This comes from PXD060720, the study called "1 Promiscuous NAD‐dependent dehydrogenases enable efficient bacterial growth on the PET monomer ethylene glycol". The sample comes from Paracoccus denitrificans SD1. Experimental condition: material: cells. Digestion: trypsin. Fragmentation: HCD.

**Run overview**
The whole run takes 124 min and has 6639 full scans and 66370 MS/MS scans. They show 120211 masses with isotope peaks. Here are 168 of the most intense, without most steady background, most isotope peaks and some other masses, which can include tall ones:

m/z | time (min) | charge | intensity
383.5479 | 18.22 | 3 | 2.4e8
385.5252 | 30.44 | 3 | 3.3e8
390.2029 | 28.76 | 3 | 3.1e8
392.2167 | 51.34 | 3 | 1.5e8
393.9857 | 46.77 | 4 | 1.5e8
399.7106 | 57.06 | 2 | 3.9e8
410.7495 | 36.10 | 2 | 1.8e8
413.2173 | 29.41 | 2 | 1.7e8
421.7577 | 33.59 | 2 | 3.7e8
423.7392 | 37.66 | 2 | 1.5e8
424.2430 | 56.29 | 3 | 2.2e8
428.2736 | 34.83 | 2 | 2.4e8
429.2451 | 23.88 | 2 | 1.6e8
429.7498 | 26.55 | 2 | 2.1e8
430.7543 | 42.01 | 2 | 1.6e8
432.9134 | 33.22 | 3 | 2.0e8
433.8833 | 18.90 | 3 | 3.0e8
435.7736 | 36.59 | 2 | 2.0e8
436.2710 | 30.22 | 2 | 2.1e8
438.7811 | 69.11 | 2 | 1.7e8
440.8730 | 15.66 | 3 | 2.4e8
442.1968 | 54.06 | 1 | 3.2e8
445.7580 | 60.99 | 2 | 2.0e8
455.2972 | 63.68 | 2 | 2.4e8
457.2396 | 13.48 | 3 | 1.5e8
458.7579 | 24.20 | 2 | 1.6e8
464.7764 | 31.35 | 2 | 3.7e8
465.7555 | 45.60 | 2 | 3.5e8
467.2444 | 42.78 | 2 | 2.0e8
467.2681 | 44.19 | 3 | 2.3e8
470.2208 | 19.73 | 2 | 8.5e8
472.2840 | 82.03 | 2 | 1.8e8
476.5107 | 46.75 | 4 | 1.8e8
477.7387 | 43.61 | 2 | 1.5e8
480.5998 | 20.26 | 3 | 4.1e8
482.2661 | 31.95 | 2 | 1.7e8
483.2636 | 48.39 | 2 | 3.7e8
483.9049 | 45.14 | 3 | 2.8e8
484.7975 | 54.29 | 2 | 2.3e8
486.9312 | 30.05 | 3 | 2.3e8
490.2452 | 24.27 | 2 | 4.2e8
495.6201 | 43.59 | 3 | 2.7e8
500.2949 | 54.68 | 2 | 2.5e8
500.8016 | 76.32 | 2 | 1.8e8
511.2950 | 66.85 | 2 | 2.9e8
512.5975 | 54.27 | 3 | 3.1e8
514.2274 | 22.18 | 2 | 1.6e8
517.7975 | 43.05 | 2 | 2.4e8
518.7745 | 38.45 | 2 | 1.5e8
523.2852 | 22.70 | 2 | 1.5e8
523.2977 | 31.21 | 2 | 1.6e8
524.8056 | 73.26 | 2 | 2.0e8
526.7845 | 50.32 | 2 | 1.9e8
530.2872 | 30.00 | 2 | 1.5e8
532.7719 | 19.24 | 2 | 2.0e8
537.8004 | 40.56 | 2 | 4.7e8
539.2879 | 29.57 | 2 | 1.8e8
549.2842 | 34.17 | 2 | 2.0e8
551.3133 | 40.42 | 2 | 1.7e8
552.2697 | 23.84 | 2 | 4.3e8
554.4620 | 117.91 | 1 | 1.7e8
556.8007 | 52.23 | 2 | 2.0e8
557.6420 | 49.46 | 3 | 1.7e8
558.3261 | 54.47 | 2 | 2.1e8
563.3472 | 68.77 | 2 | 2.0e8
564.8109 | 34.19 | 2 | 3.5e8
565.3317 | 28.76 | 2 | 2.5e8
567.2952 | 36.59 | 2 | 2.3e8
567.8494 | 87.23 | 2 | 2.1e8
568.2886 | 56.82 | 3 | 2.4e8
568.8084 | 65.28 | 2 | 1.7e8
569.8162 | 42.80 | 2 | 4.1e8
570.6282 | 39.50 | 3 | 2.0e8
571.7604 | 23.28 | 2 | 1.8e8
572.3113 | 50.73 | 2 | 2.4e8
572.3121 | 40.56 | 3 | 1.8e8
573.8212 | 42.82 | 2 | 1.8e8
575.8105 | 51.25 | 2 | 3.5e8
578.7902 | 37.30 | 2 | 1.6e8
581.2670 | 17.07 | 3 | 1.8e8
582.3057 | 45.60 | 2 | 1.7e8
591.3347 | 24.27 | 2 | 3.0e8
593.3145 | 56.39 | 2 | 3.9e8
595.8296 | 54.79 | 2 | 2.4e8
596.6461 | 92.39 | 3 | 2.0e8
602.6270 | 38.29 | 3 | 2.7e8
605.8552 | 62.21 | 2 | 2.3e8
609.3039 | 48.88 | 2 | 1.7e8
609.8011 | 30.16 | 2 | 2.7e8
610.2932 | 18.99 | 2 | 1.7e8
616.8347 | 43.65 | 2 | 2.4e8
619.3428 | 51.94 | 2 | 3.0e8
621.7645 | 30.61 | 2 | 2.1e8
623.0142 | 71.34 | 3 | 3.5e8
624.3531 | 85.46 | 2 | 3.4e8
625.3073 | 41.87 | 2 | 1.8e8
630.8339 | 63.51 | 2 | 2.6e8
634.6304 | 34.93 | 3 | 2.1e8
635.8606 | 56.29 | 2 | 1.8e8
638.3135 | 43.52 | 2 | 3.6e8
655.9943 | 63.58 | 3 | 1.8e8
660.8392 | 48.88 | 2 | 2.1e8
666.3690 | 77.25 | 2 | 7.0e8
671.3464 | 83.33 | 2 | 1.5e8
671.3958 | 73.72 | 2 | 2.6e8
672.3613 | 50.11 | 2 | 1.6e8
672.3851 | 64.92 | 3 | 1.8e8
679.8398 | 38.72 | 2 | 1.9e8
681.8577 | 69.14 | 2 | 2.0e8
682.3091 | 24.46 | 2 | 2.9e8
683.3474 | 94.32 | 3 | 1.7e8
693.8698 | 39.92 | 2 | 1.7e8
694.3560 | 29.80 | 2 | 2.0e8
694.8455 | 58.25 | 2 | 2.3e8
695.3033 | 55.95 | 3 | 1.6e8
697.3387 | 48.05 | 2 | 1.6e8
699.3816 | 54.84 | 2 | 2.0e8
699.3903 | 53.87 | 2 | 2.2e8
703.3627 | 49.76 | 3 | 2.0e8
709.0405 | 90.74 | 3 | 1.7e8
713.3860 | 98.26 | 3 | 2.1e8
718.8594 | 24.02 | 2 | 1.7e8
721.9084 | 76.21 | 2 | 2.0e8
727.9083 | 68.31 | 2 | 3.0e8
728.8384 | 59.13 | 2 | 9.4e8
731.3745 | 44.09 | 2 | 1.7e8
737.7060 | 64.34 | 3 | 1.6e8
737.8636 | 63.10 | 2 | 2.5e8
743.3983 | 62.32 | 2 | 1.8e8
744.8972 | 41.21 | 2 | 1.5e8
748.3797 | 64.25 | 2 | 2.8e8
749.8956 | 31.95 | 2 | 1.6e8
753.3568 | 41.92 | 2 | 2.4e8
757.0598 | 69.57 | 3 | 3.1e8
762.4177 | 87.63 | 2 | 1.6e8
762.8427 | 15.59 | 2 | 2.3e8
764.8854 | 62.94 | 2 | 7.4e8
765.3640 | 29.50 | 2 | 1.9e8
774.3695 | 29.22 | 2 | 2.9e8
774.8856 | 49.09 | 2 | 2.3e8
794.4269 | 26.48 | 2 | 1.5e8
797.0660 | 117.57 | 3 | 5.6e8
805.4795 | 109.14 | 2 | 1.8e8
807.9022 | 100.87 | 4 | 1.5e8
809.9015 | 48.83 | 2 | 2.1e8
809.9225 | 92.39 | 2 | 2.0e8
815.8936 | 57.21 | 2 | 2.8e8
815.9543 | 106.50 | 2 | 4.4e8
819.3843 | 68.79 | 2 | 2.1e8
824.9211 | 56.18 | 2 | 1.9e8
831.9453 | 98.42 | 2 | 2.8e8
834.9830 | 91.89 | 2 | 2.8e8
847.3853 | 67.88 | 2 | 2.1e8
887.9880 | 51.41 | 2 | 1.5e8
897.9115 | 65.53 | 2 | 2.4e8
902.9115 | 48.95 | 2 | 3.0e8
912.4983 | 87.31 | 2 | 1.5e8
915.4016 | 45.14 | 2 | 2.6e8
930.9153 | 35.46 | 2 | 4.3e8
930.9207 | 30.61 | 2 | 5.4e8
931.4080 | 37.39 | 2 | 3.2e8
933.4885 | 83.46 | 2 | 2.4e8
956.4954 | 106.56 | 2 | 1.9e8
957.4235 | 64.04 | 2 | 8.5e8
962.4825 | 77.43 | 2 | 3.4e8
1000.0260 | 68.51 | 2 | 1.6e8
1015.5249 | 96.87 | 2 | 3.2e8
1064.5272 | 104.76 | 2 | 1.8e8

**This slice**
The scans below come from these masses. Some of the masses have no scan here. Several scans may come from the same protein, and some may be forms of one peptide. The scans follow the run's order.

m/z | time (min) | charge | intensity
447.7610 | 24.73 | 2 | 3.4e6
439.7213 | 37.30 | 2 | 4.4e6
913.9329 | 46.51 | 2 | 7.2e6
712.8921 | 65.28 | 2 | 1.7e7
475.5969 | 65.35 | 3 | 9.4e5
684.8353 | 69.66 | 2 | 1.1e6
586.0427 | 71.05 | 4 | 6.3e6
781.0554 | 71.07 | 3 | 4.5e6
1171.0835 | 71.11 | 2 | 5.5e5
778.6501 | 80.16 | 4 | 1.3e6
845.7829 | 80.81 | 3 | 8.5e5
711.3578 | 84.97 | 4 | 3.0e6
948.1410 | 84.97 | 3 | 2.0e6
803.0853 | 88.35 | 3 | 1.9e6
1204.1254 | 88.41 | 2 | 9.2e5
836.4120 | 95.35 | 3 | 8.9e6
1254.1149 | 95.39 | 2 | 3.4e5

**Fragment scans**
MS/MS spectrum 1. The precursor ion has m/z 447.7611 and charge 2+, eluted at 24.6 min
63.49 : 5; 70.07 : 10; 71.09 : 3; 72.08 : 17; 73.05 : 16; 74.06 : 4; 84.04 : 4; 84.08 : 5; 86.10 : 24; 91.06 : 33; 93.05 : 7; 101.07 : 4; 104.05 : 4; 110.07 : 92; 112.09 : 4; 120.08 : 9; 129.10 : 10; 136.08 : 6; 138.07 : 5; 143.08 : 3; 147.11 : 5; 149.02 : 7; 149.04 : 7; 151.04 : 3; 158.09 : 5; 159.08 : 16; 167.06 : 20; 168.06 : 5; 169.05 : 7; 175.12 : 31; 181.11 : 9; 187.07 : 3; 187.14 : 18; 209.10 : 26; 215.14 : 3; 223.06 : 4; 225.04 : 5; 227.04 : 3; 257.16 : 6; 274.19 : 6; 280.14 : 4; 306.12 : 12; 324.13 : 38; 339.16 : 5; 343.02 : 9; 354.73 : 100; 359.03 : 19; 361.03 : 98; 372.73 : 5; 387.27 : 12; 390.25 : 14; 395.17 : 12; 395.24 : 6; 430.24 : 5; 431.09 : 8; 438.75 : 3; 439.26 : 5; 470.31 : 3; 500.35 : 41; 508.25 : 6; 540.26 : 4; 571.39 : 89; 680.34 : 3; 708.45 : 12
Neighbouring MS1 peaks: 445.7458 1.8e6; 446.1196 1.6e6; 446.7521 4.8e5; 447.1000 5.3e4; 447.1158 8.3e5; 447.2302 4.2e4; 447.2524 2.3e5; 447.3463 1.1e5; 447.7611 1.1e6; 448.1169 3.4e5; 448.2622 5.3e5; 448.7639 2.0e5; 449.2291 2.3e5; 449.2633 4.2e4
Ranked matches:
1. DAHALIVR (confidence 99%)
Labelled peaks:
y1	175.12
y2	274.19
y3	387.27
y4	500.35
y5	571.39
y6	708.45
y6(2+)	354.73
y7(2+)	390.25
b2	187.07
b3	324.13
b4	395.17
b5	508.25
y1-17	158.09
y2-17	257.16
b3-18	306.12
a2	159.08
parent-18(2+)	438.75
internal AH-28	181.11
internal AH	209.10
internal AHA	280.14
imm(V)	72.08
imm(L/I)	86.10
imm(H)	110.07
imm(R-17)	112.09

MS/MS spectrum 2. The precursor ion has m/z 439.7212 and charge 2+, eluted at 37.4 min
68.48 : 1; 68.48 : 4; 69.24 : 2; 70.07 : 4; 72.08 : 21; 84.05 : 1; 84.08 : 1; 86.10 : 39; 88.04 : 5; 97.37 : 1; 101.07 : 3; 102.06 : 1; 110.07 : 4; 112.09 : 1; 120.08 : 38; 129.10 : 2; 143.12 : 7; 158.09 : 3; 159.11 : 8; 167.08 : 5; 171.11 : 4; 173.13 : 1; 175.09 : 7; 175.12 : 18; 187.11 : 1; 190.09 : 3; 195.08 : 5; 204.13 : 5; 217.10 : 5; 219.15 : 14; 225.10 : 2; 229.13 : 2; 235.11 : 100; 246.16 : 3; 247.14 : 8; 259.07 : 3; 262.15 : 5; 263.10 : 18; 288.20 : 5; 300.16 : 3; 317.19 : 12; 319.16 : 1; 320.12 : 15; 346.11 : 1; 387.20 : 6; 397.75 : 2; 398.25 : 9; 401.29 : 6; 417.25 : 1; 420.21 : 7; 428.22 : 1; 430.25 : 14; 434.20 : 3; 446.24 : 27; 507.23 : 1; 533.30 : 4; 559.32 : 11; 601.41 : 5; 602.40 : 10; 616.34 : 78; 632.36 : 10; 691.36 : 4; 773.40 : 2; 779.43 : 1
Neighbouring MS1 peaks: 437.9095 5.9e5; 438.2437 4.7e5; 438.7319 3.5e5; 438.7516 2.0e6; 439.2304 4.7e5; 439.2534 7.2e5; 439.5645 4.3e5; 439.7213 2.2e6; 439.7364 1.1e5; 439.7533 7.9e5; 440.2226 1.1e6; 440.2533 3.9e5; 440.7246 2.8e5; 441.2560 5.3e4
Ranked matches:
1. DFGLEAAR (confidence 99%)
Labelled peaks:
y1	175.12
y2	246.16
y3	317.19
y4	446.24
y5	559.32
y6	616.34
b2	263.10
b3	320.12
y1-17	158.09
y2-17	229.13
y3-17	300.16
y4-18	428.22
a1	88.04
a2	235.11
internal GL-28	143.12
internal GL	171.11
imm(E-18)	84.05
imm(L/I)	86.10
imm(E)	102.06
imm(R-17)	112.09
imm(F)	120.08
Probable second peptide in the scan: VFVITDGK, 2+, precursor 439.75. Ions: y2 204.13, b2 247.14, y3 319.16, y4 420.21, y5 533.30, y6 632.36, y7 779.43

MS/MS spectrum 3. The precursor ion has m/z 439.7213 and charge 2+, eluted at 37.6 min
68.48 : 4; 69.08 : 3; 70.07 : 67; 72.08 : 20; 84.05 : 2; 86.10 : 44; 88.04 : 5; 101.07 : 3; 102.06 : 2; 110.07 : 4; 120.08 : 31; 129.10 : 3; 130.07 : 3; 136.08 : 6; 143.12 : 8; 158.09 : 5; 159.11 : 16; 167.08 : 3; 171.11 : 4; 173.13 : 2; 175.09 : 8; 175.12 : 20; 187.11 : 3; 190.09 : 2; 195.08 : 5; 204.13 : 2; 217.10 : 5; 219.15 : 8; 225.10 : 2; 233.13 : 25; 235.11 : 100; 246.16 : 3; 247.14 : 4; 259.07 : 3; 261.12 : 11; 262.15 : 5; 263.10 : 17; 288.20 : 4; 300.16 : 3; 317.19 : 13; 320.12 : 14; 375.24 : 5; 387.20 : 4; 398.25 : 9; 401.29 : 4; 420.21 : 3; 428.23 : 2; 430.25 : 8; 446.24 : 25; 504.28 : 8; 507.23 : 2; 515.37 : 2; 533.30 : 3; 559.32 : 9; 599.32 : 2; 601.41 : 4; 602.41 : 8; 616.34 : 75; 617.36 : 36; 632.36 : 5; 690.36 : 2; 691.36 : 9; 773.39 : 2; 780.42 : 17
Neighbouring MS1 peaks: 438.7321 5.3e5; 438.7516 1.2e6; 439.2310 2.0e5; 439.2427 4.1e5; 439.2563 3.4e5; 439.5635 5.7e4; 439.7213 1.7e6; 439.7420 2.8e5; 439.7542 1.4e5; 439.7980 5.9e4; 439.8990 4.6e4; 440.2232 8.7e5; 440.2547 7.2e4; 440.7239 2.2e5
The same precursor as scan 2 and at about the same time. Recurring here: scan 2's b2, b3, y1, y2, y3, y4, y5 and y6.
Ranked matches:
1. DFGLEAAR (confidence 99%)
Labelled peaks:
y1	175.12
y2	246.16
y3	317.19
y4	446.24
y5	559.32
y6	616.34
b2	263.10
b3	320.12
y1-17	158.09
y4-18	428.23
y6-17	599.32
a1	88.04
a2	235.11
internal GL-28	143.12
internal GL	171.11
imm(E-18)	84.05
imm(L/I)	86.10
imm(E)	102.06
imm(F)	120.08

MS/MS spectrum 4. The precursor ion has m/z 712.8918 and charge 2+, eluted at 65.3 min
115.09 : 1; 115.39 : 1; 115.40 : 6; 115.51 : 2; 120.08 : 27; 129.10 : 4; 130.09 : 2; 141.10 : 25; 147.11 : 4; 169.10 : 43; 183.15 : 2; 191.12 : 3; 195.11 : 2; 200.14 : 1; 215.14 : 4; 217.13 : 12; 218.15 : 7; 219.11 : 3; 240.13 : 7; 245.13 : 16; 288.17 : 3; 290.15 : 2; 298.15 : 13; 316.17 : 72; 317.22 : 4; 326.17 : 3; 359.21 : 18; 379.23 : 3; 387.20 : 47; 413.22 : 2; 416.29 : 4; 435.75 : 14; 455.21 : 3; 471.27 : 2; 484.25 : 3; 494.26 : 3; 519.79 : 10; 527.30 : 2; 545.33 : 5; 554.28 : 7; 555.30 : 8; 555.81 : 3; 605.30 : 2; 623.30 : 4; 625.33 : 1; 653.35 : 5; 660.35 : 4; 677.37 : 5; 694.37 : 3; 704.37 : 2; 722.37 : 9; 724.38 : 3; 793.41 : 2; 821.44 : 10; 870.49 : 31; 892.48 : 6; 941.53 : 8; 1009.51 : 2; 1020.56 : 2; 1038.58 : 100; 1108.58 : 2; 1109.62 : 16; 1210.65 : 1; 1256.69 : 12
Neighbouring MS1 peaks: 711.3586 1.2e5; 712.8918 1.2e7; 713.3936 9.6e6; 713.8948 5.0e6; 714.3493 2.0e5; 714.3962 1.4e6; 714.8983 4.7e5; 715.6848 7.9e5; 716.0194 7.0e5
Ranked matches:
1. APFAPAPIDEVVAK (confidence 99%)
Labelled peaks:
y1	147.11
y2	218.15
y3	317.22
y4	416.29
y5	545.33
y6	660.35
y8	870.49
y8(2+)	435.75
y9	941.53
y9(2+)	471.27
y10	1038.58
y10(2+)	519.79
y11	1109.62
y12	1256.69
y13(2+)	677.37
b2	169.10
b3	316.17
b4	387.20
b5	484.25
b10	1009.51
y1-18	129.10
y1-17	130.09
y2-18	200.14
y10-18	1020.56
b3-18	298.15
a2	141.10
a3	288.17
a4	359.21
internal FA-28	191.12
internal PF-28	217.13
internal FA	219.11
internal APA	240.13
internal PF	245.13
internal PID	326.17
internal PAPI	379.23
internal PFAP	413.22
internal PIDE	455.21
internal PAPID	494.26
internal PIDEV	554.28
internal PAPIDE	623.30
internal PIDEVV	653.35
imm(F)	120.08

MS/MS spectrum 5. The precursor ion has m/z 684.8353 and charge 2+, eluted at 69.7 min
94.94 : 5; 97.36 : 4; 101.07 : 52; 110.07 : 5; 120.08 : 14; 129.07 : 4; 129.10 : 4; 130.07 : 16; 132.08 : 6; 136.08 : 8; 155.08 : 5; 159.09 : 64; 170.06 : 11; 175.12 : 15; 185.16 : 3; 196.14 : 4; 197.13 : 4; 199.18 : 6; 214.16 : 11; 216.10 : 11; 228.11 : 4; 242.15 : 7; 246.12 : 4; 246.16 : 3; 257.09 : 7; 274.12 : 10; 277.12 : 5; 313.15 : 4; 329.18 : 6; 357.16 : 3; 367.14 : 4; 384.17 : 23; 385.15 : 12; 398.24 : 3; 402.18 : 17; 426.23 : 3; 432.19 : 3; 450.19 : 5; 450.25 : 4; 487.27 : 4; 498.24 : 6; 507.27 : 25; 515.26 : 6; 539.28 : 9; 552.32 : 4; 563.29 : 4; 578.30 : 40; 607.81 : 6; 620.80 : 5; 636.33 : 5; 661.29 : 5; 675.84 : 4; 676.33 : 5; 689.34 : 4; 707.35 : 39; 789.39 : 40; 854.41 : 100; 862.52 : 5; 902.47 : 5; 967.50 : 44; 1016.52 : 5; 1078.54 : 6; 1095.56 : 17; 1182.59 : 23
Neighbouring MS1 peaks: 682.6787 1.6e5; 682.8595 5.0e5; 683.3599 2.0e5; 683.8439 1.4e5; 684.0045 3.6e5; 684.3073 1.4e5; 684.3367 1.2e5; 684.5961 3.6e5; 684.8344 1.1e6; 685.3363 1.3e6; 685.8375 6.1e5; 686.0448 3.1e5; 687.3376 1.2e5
Ranked matches:
1. WSQIFEAGGFAR (confidence 99%)
Labelled peaks:
y1	175.12
y2	246.16
y5	507.27
y6	578.30
y7	707.35
y8	854.41
y9	967.50
y10	1095.56
y11	1182.59
b2	274.12
b3	402.18
b4	515.26
y7-18	689.34
y10-17	1078.54
y10-18(2+)	539.28
b3-18	384.17
b3-17	385.15
b4-17	498.24
a2	246.12
a4	487.27
internal AG	129.07
internal QI-28	214.16
internal SQ	216.10
internal QI	242.15
internal FE	277.12
internal SQI	329.18
imm(Q)	101.07
imm(F)	120.08
imm(W)	159.09

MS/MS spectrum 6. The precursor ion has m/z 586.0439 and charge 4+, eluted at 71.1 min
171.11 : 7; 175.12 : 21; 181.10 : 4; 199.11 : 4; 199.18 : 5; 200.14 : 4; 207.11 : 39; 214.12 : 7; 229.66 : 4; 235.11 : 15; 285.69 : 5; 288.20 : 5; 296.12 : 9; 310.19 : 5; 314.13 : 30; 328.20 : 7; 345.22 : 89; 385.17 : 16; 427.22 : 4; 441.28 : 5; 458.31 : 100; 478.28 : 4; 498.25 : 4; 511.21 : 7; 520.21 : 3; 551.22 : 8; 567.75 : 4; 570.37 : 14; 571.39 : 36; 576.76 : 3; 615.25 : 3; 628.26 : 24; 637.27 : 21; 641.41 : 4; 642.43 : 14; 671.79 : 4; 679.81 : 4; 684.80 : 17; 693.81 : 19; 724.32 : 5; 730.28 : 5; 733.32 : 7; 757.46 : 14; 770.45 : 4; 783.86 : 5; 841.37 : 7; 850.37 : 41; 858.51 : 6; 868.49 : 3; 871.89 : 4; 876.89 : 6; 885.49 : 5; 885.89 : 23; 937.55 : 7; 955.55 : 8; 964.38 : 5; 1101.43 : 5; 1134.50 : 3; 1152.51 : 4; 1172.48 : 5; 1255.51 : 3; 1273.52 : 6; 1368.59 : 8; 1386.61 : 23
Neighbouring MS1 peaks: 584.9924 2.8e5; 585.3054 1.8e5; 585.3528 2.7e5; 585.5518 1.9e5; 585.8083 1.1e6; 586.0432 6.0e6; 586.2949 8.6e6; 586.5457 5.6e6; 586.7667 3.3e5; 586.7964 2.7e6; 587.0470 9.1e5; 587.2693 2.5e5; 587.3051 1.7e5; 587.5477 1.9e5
Ranked matches:
1. AYEDGGHAYHATLPTDALLGLR (confidence 99%)
Labelled peaks:
y1	175.12
y2	288.20
y3	345.22
y4	458.31
y4(2+)	229.66
y5	571.39
y6	642.43
y7	757.46
y8	858.51
y9	955.55
y9(2+)	478.28
b2	235.11
b7	730.28
b9	964.38
b10	1101.43
b10(2+)	551.22
b11	1172.48
b12	1273.52
b12(2+)	637.27
b13	1386.61
b13(2+)	693.81
b16(2+)	850.37
b17(2+)	885.89
y3-17	328.20
y4-17	441.28
y9-18	937.55
b12-18	1255.51
b12-18(2+)	628.26
b13-18	1368.59
b13-18(2+)	684.80
b14-18(2+)	733.32
b16-18(2+)	841.37
b17-18(2+)	876.89
a2	207.11
internal LG	171.11
internal PT-18	181.10
internal PT	199.11
internal PTD-18	296.12
internal PTD	314.13
internal PTDA	385.17
internal LPTD	427.22
internal PTDAL	498.25

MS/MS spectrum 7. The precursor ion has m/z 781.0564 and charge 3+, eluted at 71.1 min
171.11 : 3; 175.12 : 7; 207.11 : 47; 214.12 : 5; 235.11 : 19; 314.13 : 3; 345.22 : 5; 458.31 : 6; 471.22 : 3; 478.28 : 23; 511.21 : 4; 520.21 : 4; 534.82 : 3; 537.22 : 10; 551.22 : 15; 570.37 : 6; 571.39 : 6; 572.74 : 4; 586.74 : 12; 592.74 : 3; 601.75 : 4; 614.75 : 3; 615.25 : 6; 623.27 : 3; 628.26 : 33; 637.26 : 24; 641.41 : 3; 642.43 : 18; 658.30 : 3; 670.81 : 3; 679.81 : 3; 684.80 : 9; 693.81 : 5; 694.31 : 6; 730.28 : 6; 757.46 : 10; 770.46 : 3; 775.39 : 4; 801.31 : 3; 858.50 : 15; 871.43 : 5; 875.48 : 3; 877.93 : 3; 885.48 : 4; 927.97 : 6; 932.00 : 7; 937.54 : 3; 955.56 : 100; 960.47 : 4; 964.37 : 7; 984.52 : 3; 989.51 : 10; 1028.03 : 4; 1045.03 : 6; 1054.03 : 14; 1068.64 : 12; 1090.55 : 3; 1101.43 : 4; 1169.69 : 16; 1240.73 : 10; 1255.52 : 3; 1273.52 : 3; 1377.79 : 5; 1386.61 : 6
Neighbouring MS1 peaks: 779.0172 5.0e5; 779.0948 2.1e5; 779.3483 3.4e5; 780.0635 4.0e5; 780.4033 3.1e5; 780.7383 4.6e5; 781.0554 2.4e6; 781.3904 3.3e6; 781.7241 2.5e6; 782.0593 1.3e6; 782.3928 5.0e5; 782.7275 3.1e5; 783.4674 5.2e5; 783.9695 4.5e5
The same neutral mass as scan 6, at another charge and at about the same time. Recurring here: scan 6's y3, y4, y5, y6, y7, y8, y9 and y9(2+).
Ranked matches:
1. AYEDGGHAYHATLPTDALLGLR (confidence 99%)
Labelled peaks:
y1	175.12
y3	345.22
y4	458.31
y5	571.39
y6	642.43
y7	757.46
y8	858.50
y9	955.56
y9(2+)	478.28
y10	1068.64
y10(2+)	534.82
y11	1169.69
y12	1240.73
y13	1377.79
y18(2+)	932.00
y19(2+)	989.51
y20(2+)	1054.03
b2	235.11
b7	730.28
b8	801.31
b9	964.37
b10	1101.43
b10(2+)	551.22
b11(2+)	586.74
b12	1273.52
b12(2+)	637.26
b13	1386.61
b13(2+)	693.81
y9-18	937.54
y20-18(2+)	1045.03
b12-18	1255.52
b12-18(2+)	628.26
b13-18(2+)	684.80
a2	207.11
internal LG	171.11
internal PTD	314.13
b13(2+)+i	694.31

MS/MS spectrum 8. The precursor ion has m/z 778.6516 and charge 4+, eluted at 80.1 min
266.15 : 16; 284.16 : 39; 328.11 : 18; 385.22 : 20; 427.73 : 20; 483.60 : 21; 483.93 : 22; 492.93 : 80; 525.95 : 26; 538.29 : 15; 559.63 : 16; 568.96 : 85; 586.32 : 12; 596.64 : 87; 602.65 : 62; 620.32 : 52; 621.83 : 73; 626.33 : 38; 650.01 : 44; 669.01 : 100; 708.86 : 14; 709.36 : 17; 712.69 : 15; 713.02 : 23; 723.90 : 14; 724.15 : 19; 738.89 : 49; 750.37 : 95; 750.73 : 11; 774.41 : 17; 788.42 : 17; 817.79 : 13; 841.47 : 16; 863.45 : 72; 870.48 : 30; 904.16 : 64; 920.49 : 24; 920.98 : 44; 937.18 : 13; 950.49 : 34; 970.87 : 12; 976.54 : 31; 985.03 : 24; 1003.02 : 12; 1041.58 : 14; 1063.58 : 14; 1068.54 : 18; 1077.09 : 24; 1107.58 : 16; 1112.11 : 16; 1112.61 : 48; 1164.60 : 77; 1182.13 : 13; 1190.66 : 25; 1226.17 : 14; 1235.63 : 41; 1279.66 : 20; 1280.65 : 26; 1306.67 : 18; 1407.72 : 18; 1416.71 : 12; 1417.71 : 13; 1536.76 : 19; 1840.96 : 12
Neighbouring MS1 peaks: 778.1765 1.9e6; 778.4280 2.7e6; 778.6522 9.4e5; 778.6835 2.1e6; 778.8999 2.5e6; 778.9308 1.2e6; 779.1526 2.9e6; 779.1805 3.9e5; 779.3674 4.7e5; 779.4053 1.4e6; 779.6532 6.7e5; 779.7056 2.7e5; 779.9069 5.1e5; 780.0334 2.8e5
Ranked matches:
1. IRDTRPDAVFAPHVETAAGMILPDDYIK (confidence 99%)
Labelled peaks:
y4	538.29
y6	750.37
y7	863.45
y8	976.54
y9	1107.58
y10	1164.60
y11	1235.63
y12	1306.67
y13	1407.72
y14	1536.76
b3	385.22
b7(2+)	427.73
b10(2+)	586.32
b11(2+)	621.83
b13(2+)	738.89
b13(3+)	492.93
b14(2+)	788.42
b14(3+)	525.95
b15(3+)	568.96
b16(3+)	602.65
b17(3+)	626.33
b18(3+)	650.01
b19(2+)	1003.02
b19(3+)	669.01
b20(2+)	1068.54
b20(3+)	712.69
b26-18(2+)	1417.71
internal PDD	328.11
b20(3+)+i	713.02
Probable second peptide in the scan: LSTVTSAAGVAALKPAAAIHDTLSPVYETVR, 4+, precursor 778.18. Ions: y8 950.49, y9 1063.58, y11 1279.66, y12 1416.71

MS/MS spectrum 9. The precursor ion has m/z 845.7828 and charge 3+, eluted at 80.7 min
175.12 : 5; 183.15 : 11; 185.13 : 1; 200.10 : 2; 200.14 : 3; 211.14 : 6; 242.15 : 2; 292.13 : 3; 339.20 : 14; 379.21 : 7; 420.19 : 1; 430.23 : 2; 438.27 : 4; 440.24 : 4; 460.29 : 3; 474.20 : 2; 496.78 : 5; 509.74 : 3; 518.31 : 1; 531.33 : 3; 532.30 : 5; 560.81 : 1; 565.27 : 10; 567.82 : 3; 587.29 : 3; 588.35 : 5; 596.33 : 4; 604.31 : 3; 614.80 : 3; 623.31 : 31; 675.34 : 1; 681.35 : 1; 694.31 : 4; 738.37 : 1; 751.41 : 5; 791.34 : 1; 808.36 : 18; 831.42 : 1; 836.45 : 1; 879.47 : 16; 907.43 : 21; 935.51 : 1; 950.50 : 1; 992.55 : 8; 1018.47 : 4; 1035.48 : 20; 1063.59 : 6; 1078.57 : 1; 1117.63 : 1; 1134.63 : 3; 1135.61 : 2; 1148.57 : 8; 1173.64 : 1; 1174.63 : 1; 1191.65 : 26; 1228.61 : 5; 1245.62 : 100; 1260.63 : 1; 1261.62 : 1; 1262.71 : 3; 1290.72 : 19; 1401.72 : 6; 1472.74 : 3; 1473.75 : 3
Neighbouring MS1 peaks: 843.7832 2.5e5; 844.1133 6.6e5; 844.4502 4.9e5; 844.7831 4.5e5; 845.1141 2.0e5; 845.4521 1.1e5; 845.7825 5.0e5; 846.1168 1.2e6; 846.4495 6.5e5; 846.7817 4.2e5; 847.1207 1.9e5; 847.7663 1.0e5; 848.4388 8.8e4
Ranked matches:
1. KFLAAGYQIAAGVPLQVNEGEGFR (confidence 99%)
Labelled peaks:
y1	175.12
y3	379.21
y5	565.27
y6	694.31
y7	808.36
y8	907.43
y9	1035.48
y10	1148.57
y11	1245.62
y11(2+)	623.31
y13	1401.72
y14	1472.74
b4	460.29
b5	531.33
b6	588.35
b7	751.41
b8	879.47
b8(2+)	440.24
b9	992.55
b9(2+)	496.78
b10	1063.59
b10(2+)	532.30
b11	1134.63
b11(2+)	567.82
b12	1191.65
b12(2+)	596.33
b13	1290.72
y7-17	791.34
y9-17	1018.47
y9-17(2+)	509.74
y11-17(2+)	614.80
b12-18	1173.64
b12-17	1174.63
internal PL-28	183.15
internal LA	185.13
internal AAG	200.10
internal PL	211.14
internal QI	242.15
internal YQ	292.13
internal PLQ	339.20
internal AGYQ	420.19
internal VPLQ	438.27
internal PLQVNE	681.35
y14+i	1473.75

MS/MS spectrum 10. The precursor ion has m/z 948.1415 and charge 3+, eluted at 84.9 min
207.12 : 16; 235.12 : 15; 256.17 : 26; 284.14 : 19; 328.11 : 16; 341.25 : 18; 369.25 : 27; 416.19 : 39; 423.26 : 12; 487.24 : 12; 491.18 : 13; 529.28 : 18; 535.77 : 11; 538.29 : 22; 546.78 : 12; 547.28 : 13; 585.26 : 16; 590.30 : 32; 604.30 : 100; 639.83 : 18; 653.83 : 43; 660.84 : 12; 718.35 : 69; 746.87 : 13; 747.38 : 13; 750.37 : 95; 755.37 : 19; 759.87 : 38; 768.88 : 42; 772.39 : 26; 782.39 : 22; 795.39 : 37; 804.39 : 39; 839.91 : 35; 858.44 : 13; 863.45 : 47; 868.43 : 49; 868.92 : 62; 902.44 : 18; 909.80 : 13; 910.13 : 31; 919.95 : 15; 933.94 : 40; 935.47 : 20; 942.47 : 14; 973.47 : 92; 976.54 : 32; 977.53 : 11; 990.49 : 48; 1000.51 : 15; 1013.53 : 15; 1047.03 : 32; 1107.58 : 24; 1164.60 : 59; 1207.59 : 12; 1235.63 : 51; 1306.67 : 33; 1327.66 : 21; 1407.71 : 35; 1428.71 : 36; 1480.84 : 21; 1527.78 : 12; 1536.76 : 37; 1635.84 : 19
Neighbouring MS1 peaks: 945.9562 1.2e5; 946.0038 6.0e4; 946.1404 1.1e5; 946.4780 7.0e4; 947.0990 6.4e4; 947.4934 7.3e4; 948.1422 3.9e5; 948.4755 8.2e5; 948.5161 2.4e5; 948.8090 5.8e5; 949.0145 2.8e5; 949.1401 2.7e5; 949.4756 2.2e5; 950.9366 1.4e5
Compared with scan 8, the neutral mass is about 269.17 Da lighter. Recurring here: that scan's y4, y6, y7, y8, y9, y10, y11 and y13. Moved by the same mass, divided by the ion's charge: scan 8's b11(2+) to 487.24 (b9(2+) here), b13(2+) to 604.30 (b11(2+) here), b14(2+) to 653.83 (b12(2+) here), b19(2+) to 868.43 (b17(2+) here), b20(2+) to 933.94 (b18(2+) here).
Ranked matches:
1. DTRPDAVFAPHVETAAGMILPDDYIK (confidence 99%)
Labelled peaks:
y3	423.26
y4	538.29
y6	750.37
y7	863.45
y8	976.54
y9	1107.58
y10	1164.60
y11	1235.63
y13	1407.71
y15	1635.84
y17(2+)	935.47
y25(3+)	909.80
b5	585.26
b7	755.37
b8	902.44
b9	973.47
b9(2+)	487.24
b10(2+)	535.77
b11	1207.59
b11(2+)	604.30
b12	1306.67
b12(2+)	653.83
b13(2+)	718.35
b14	1536.76
b14(2+)	768.88
b15(2+)	804.39
b16(2+)	839.91
b17(2+)	868.43
b18(2+)	933.94
b19(2+)	990.49
b20(2+)	1047.03
b14-18(2+)	759.87
b15-18(2+)	795.39
parent-17(3+)	942.47
internal PH-28	207.12
internal PH	235.12
internal PDD	328.11
internal PDDY	491.18
b17(2+)+i	868.92
y25(3+)+i	910.13

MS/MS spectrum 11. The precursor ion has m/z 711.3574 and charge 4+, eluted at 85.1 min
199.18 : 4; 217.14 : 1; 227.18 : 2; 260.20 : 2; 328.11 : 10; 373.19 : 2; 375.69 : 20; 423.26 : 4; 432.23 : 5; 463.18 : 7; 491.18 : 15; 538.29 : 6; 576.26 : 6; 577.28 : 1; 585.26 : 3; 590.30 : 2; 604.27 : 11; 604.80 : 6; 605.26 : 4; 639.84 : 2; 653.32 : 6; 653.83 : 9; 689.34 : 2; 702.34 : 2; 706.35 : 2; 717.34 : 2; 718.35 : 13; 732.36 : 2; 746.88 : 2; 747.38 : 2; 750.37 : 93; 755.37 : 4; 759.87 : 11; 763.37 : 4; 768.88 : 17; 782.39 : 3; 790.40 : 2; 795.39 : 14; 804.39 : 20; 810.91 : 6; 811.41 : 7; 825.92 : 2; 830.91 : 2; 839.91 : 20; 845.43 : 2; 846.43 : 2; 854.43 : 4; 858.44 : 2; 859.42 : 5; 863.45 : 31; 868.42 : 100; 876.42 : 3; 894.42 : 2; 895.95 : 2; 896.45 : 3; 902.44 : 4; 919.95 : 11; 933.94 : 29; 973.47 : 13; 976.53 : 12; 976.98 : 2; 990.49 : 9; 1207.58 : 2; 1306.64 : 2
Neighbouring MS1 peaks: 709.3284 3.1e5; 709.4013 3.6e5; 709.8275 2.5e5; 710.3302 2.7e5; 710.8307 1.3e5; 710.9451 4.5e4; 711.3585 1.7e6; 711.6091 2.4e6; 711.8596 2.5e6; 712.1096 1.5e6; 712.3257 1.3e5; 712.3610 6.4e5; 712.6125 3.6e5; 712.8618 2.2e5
Same neutral mass as scan 10, at another charge and at about the same time. The peaks in common include that scan's b17(2+), b18(2+), b19(2+), y3, y4, y6, y7 and y8.
Ranked matches:
1. DTRPDAVFAPHVETAAGMILPDDYIK (confidence 99%)
Labelled peaks:
y2	260.20
y3	423.26
y4	538.29
y5	653.32
y6	750.37
y6(2+)	375.69
y7	863.45
y7(2+)	432.23
y8	976.53
b3	373.19
b5	585.26
b7	755.37
b8	902.44
b9	973.47
b11	1207.58
b12	1306.64
b12(2+)	653.83
b13(2+)	718.35
b14(2+)	768.88
b15(2+)	804.39
b16(2+)	839.91
b17(2+)	868.42
b18(2+)	933.94
b19(2+)	990.49
y6-18	732.36
y7-18	845.43
y7-17	846.43
b14-18(2+)	759.87
b15-18(2+)	795.39
b16-18(2+)	830.91
b17-18(2+)	859.42
internal PDD	328.11
internal PDDY	491.18

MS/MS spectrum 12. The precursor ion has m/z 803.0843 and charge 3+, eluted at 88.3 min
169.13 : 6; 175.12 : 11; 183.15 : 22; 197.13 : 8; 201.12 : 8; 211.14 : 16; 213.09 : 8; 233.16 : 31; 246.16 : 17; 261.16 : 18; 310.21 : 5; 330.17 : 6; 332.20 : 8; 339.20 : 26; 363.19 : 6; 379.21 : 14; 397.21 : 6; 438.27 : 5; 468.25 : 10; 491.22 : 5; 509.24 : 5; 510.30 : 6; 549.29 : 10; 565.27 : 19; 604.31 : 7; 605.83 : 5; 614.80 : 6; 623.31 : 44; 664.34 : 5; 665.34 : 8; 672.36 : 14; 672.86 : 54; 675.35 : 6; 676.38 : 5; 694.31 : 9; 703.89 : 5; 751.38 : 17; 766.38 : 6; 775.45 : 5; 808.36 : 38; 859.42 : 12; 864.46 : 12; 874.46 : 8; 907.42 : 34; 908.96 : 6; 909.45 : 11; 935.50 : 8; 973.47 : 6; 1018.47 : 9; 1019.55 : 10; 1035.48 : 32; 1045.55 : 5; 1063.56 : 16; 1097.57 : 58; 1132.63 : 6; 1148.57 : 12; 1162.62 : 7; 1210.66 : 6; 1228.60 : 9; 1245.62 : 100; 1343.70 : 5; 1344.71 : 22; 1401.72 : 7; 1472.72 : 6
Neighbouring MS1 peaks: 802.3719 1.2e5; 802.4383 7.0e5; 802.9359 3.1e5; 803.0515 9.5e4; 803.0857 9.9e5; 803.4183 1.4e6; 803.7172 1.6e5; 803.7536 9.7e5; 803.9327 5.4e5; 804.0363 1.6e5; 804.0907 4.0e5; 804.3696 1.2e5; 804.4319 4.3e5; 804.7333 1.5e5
Relative to scan 9, this peptide measures about 128.10 Da lighter. Shared peaks include that scan's y5, y6, y7, y8, y9, y10, y11 and y13. Shifted by that mass: that scan's b4 to 332.20 (b3 here), b7 to 623.31 (b6 here), b8 to 751.38 (b7 here), b9 to 864.46 (b8 here), b10 to 935.50 (b9 here).
Ranked matches:
1. FLAAGYQIAAGVPLQVNEGEGFR (confidence 99%)
Labelled peaks:
y1	175.12
y3	379.21
y5	565.27
y6	694.31
y7	808.36
y8	907.42
y9	1035.48
y10	1148.57
y11	1245.62
y12(2+)	672.86
y13	1401.72
b2	261.16
b3	332.20
b6	623.31
b7	751.38
b8	864.46
b9	935.50
b11	1063.56
b12	1162.62
y4-17	491.22
y9-17	1018.47
y9-18(2+)	509.24
y11-17	1228.60
y11-17(2+)	614.80
y12-17(2+)	664.34
b11-18	1045.55
a2	233.16
internal VP-28	169.13
internal PL-28	183.15
internal VP	197.13
internal PL	211.14
internal VPL	310.21
internal PLQ	339.20
internal VPLQ	438.27

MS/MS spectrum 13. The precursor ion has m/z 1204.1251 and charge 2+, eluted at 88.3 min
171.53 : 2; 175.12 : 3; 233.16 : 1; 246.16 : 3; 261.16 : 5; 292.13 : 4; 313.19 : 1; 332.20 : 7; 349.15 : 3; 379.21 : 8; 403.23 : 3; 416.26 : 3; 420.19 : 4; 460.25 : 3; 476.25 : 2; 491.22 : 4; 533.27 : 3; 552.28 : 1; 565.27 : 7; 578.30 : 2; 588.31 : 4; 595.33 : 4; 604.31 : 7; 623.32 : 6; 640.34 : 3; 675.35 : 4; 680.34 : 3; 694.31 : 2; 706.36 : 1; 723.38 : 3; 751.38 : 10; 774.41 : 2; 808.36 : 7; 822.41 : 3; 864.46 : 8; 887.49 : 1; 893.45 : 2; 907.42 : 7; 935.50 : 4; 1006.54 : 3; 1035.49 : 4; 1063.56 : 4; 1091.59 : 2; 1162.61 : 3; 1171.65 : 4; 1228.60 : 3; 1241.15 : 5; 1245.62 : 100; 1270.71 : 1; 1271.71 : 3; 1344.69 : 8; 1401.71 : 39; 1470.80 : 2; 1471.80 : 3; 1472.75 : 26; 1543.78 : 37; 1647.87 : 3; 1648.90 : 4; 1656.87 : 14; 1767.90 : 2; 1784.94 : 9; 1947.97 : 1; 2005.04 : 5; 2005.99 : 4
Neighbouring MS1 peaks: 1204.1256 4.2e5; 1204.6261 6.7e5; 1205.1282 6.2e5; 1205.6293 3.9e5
Same neutral mass as scan 12, in a different charge state and at about the same time. Shared peaks include that scan's y3, y5, y6, y7, y8, y9, y11 and y13.
Ranked matches:
1. FLAAGYQIAAGVPLQVNEGEGFR (confidence 99%)
Labelled peaks:
y1	175.12
y3	379.21
y5	565.27
y6	694.31
y7	808.36
y8	907.42
y9	1035.49
y11	1245.62
y12	1344.69
y13	1401.71
y14	1472.75
y15	1543.78
y16	1656.87
y17	1784.94
y18	1947.97
b2	261.16
b3	332.20
b4	403.23
b5	460.25
b6	623.32
b7	751.38
b8	864.46
b9	935.50
b10	1006.54
b11	1063.56
b12	1162.61
y4-17	491.22
y11-17	1228.60
y17-17	1767.90
a2	233.16
a6	595.33
a7	723.38
internal YQ	292.13
internal QIA	313.19
internal GYQ	349.15
internal AGYQ	420.19
internal YQIA	476.25

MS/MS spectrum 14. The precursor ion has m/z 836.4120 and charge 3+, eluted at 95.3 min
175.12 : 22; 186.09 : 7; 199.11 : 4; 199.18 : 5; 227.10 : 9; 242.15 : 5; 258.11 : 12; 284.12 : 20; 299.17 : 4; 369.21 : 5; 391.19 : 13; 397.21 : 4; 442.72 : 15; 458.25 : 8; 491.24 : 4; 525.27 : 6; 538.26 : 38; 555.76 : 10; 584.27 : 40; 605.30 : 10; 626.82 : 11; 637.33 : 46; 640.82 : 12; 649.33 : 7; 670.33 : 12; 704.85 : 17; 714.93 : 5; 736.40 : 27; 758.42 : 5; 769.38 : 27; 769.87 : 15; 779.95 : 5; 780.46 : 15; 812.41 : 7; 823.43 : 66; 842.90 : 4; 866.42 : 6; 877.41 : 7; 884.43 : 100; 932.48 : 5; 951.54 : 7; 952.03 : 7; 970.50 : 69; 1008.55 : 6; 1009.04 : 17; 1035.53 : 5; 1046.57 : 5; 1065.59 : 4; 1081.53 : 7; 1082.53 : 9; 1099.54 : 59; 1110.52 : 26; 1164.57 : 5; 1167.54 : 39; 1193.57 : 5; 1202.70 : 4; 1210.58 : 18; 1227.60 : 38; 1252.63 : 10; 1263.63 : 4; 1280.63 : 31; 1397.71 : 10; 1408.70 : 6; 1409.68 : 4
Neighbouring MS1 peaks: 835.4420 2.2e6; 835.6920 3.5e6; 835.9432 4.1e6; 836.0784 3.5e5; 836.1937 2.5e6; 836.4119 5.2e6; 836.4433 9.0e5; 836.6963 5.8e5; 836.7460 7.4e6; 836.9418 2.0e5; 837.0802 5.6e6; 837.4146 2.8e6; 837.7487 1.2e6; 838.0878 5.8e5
Ranked matches:
1. PGFRPDVDPEGLQEFSVVFTDR (confidence 99%)
Labelled peaks:
y1	175.12
y3	391.19
y4	538.26
y5	637.33
y6	736.40
y7	823.43
y8	970.50
y9	1099.54
y10	1227.60
y12	1397.71
y14(2+)	812.41
b4	458.25
b6	670.33
b8	884.43
b8(2+)	442.72
b9(2+)	491.24
b10	1110.52
b10(2+)	555.76
b11	1167.54
b11(2+)	584.27
b12	1280.63
b12(2+)	640.82
b13(2+)	704.85
b15(2+)	842.90
y9-18	1081.53
y10-17	1210.58
y10-18(2+)	605.30
b8-18	866.42
b16-18(2+)	877.41
a10	1082.53
a12	1252.63
internal PE-28	199.11
internal PE	227.10
internal LQ	242.15
internal QE	258.11
internal PEG	284.12
internal GLQ	299.17
internal PEGL	397.21
internal PEGLQ	525.27

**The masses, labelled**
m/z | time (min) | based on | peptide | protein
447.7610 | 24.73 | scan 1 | DAHALIVR | Aminotransferase, class V (A1B1V2)
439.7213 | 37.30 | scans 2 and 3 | DFGLEAAR | Aminotransferase, class V (A1B1V2)
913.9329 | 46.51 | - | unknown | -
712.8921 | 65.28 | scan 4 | APFAPAPIDEVVAK | Aminotransferase, class V (A1B1V2)
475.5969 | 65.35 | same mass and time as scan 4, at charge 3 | APFAPAPIDEVVAK | Aminotransferase, class V (A1B1V2)
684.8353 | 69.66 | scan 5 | WSQIFEAGGFAR | Aminotransferase, class V (A1B1V2)
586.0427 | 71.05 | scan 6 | AYEDGGHAYHATLPTDALLGLR | Aminotransferase, class V (A1B1V2)
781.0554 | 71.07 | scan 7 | AYEDGGHAYHATLPTDALLGLR | Aminotransferase, class V (A1B1V2)
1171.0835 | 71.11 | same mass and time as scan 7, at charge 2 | AYEDGGHAYHATLPTDALLGLR | Aminotransferase, class V (A1B1V2)
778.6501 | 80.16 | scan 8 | IRDTRPDAVFAPHVETAAGMILPDDYIK | Aminotransferase, class V (A1B1V2)
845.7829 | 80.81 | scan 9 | KFLAAGYQIAAGVPLQVNEGEGFR | Aminotransferase, class V (A1B1V2)
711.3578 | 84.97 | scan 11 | DTRPDAVFAPHVETAAGMILPDDYIK | Aminotransferase, class V (A1B1V2)
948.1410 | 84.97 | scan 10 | DTRPDAVFAPHVETAAGMILPDDYIK | Aminotransferase, class V (A1B1V2)
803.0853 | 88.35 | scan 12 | FLAAGYQIAAGVPLQVNEGEGFR | Aminotransferase, class V (A1B1V2)
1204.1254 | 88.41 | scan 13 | FLAAGYQIAAGVPLQVNEGEGFR | Aminotransferase, class V (A1B1V2)
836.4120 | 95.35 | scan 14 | PGFRPDVDPEGLQEFSVVFTDR | Aminotransferase, class V (A1B1V2)
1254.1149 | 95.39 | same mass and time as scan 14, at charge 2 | PGFRPDVDPEGLQEFSVVFTDR | Aminotransferase, class V (A1B1V2)

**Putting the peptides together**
- Scans 1, 2, 3, 4, 5, 6, 7, 8, 9, 10, 11, 12, 13 and 14: 10 peptides of Aminotransferase, class V (Pden_1395, A1B1V2). These scans cover residues 2-23, 73-80, 88-99, 115-156, 239-260, 268-275 and 322-345 of its 375 residues.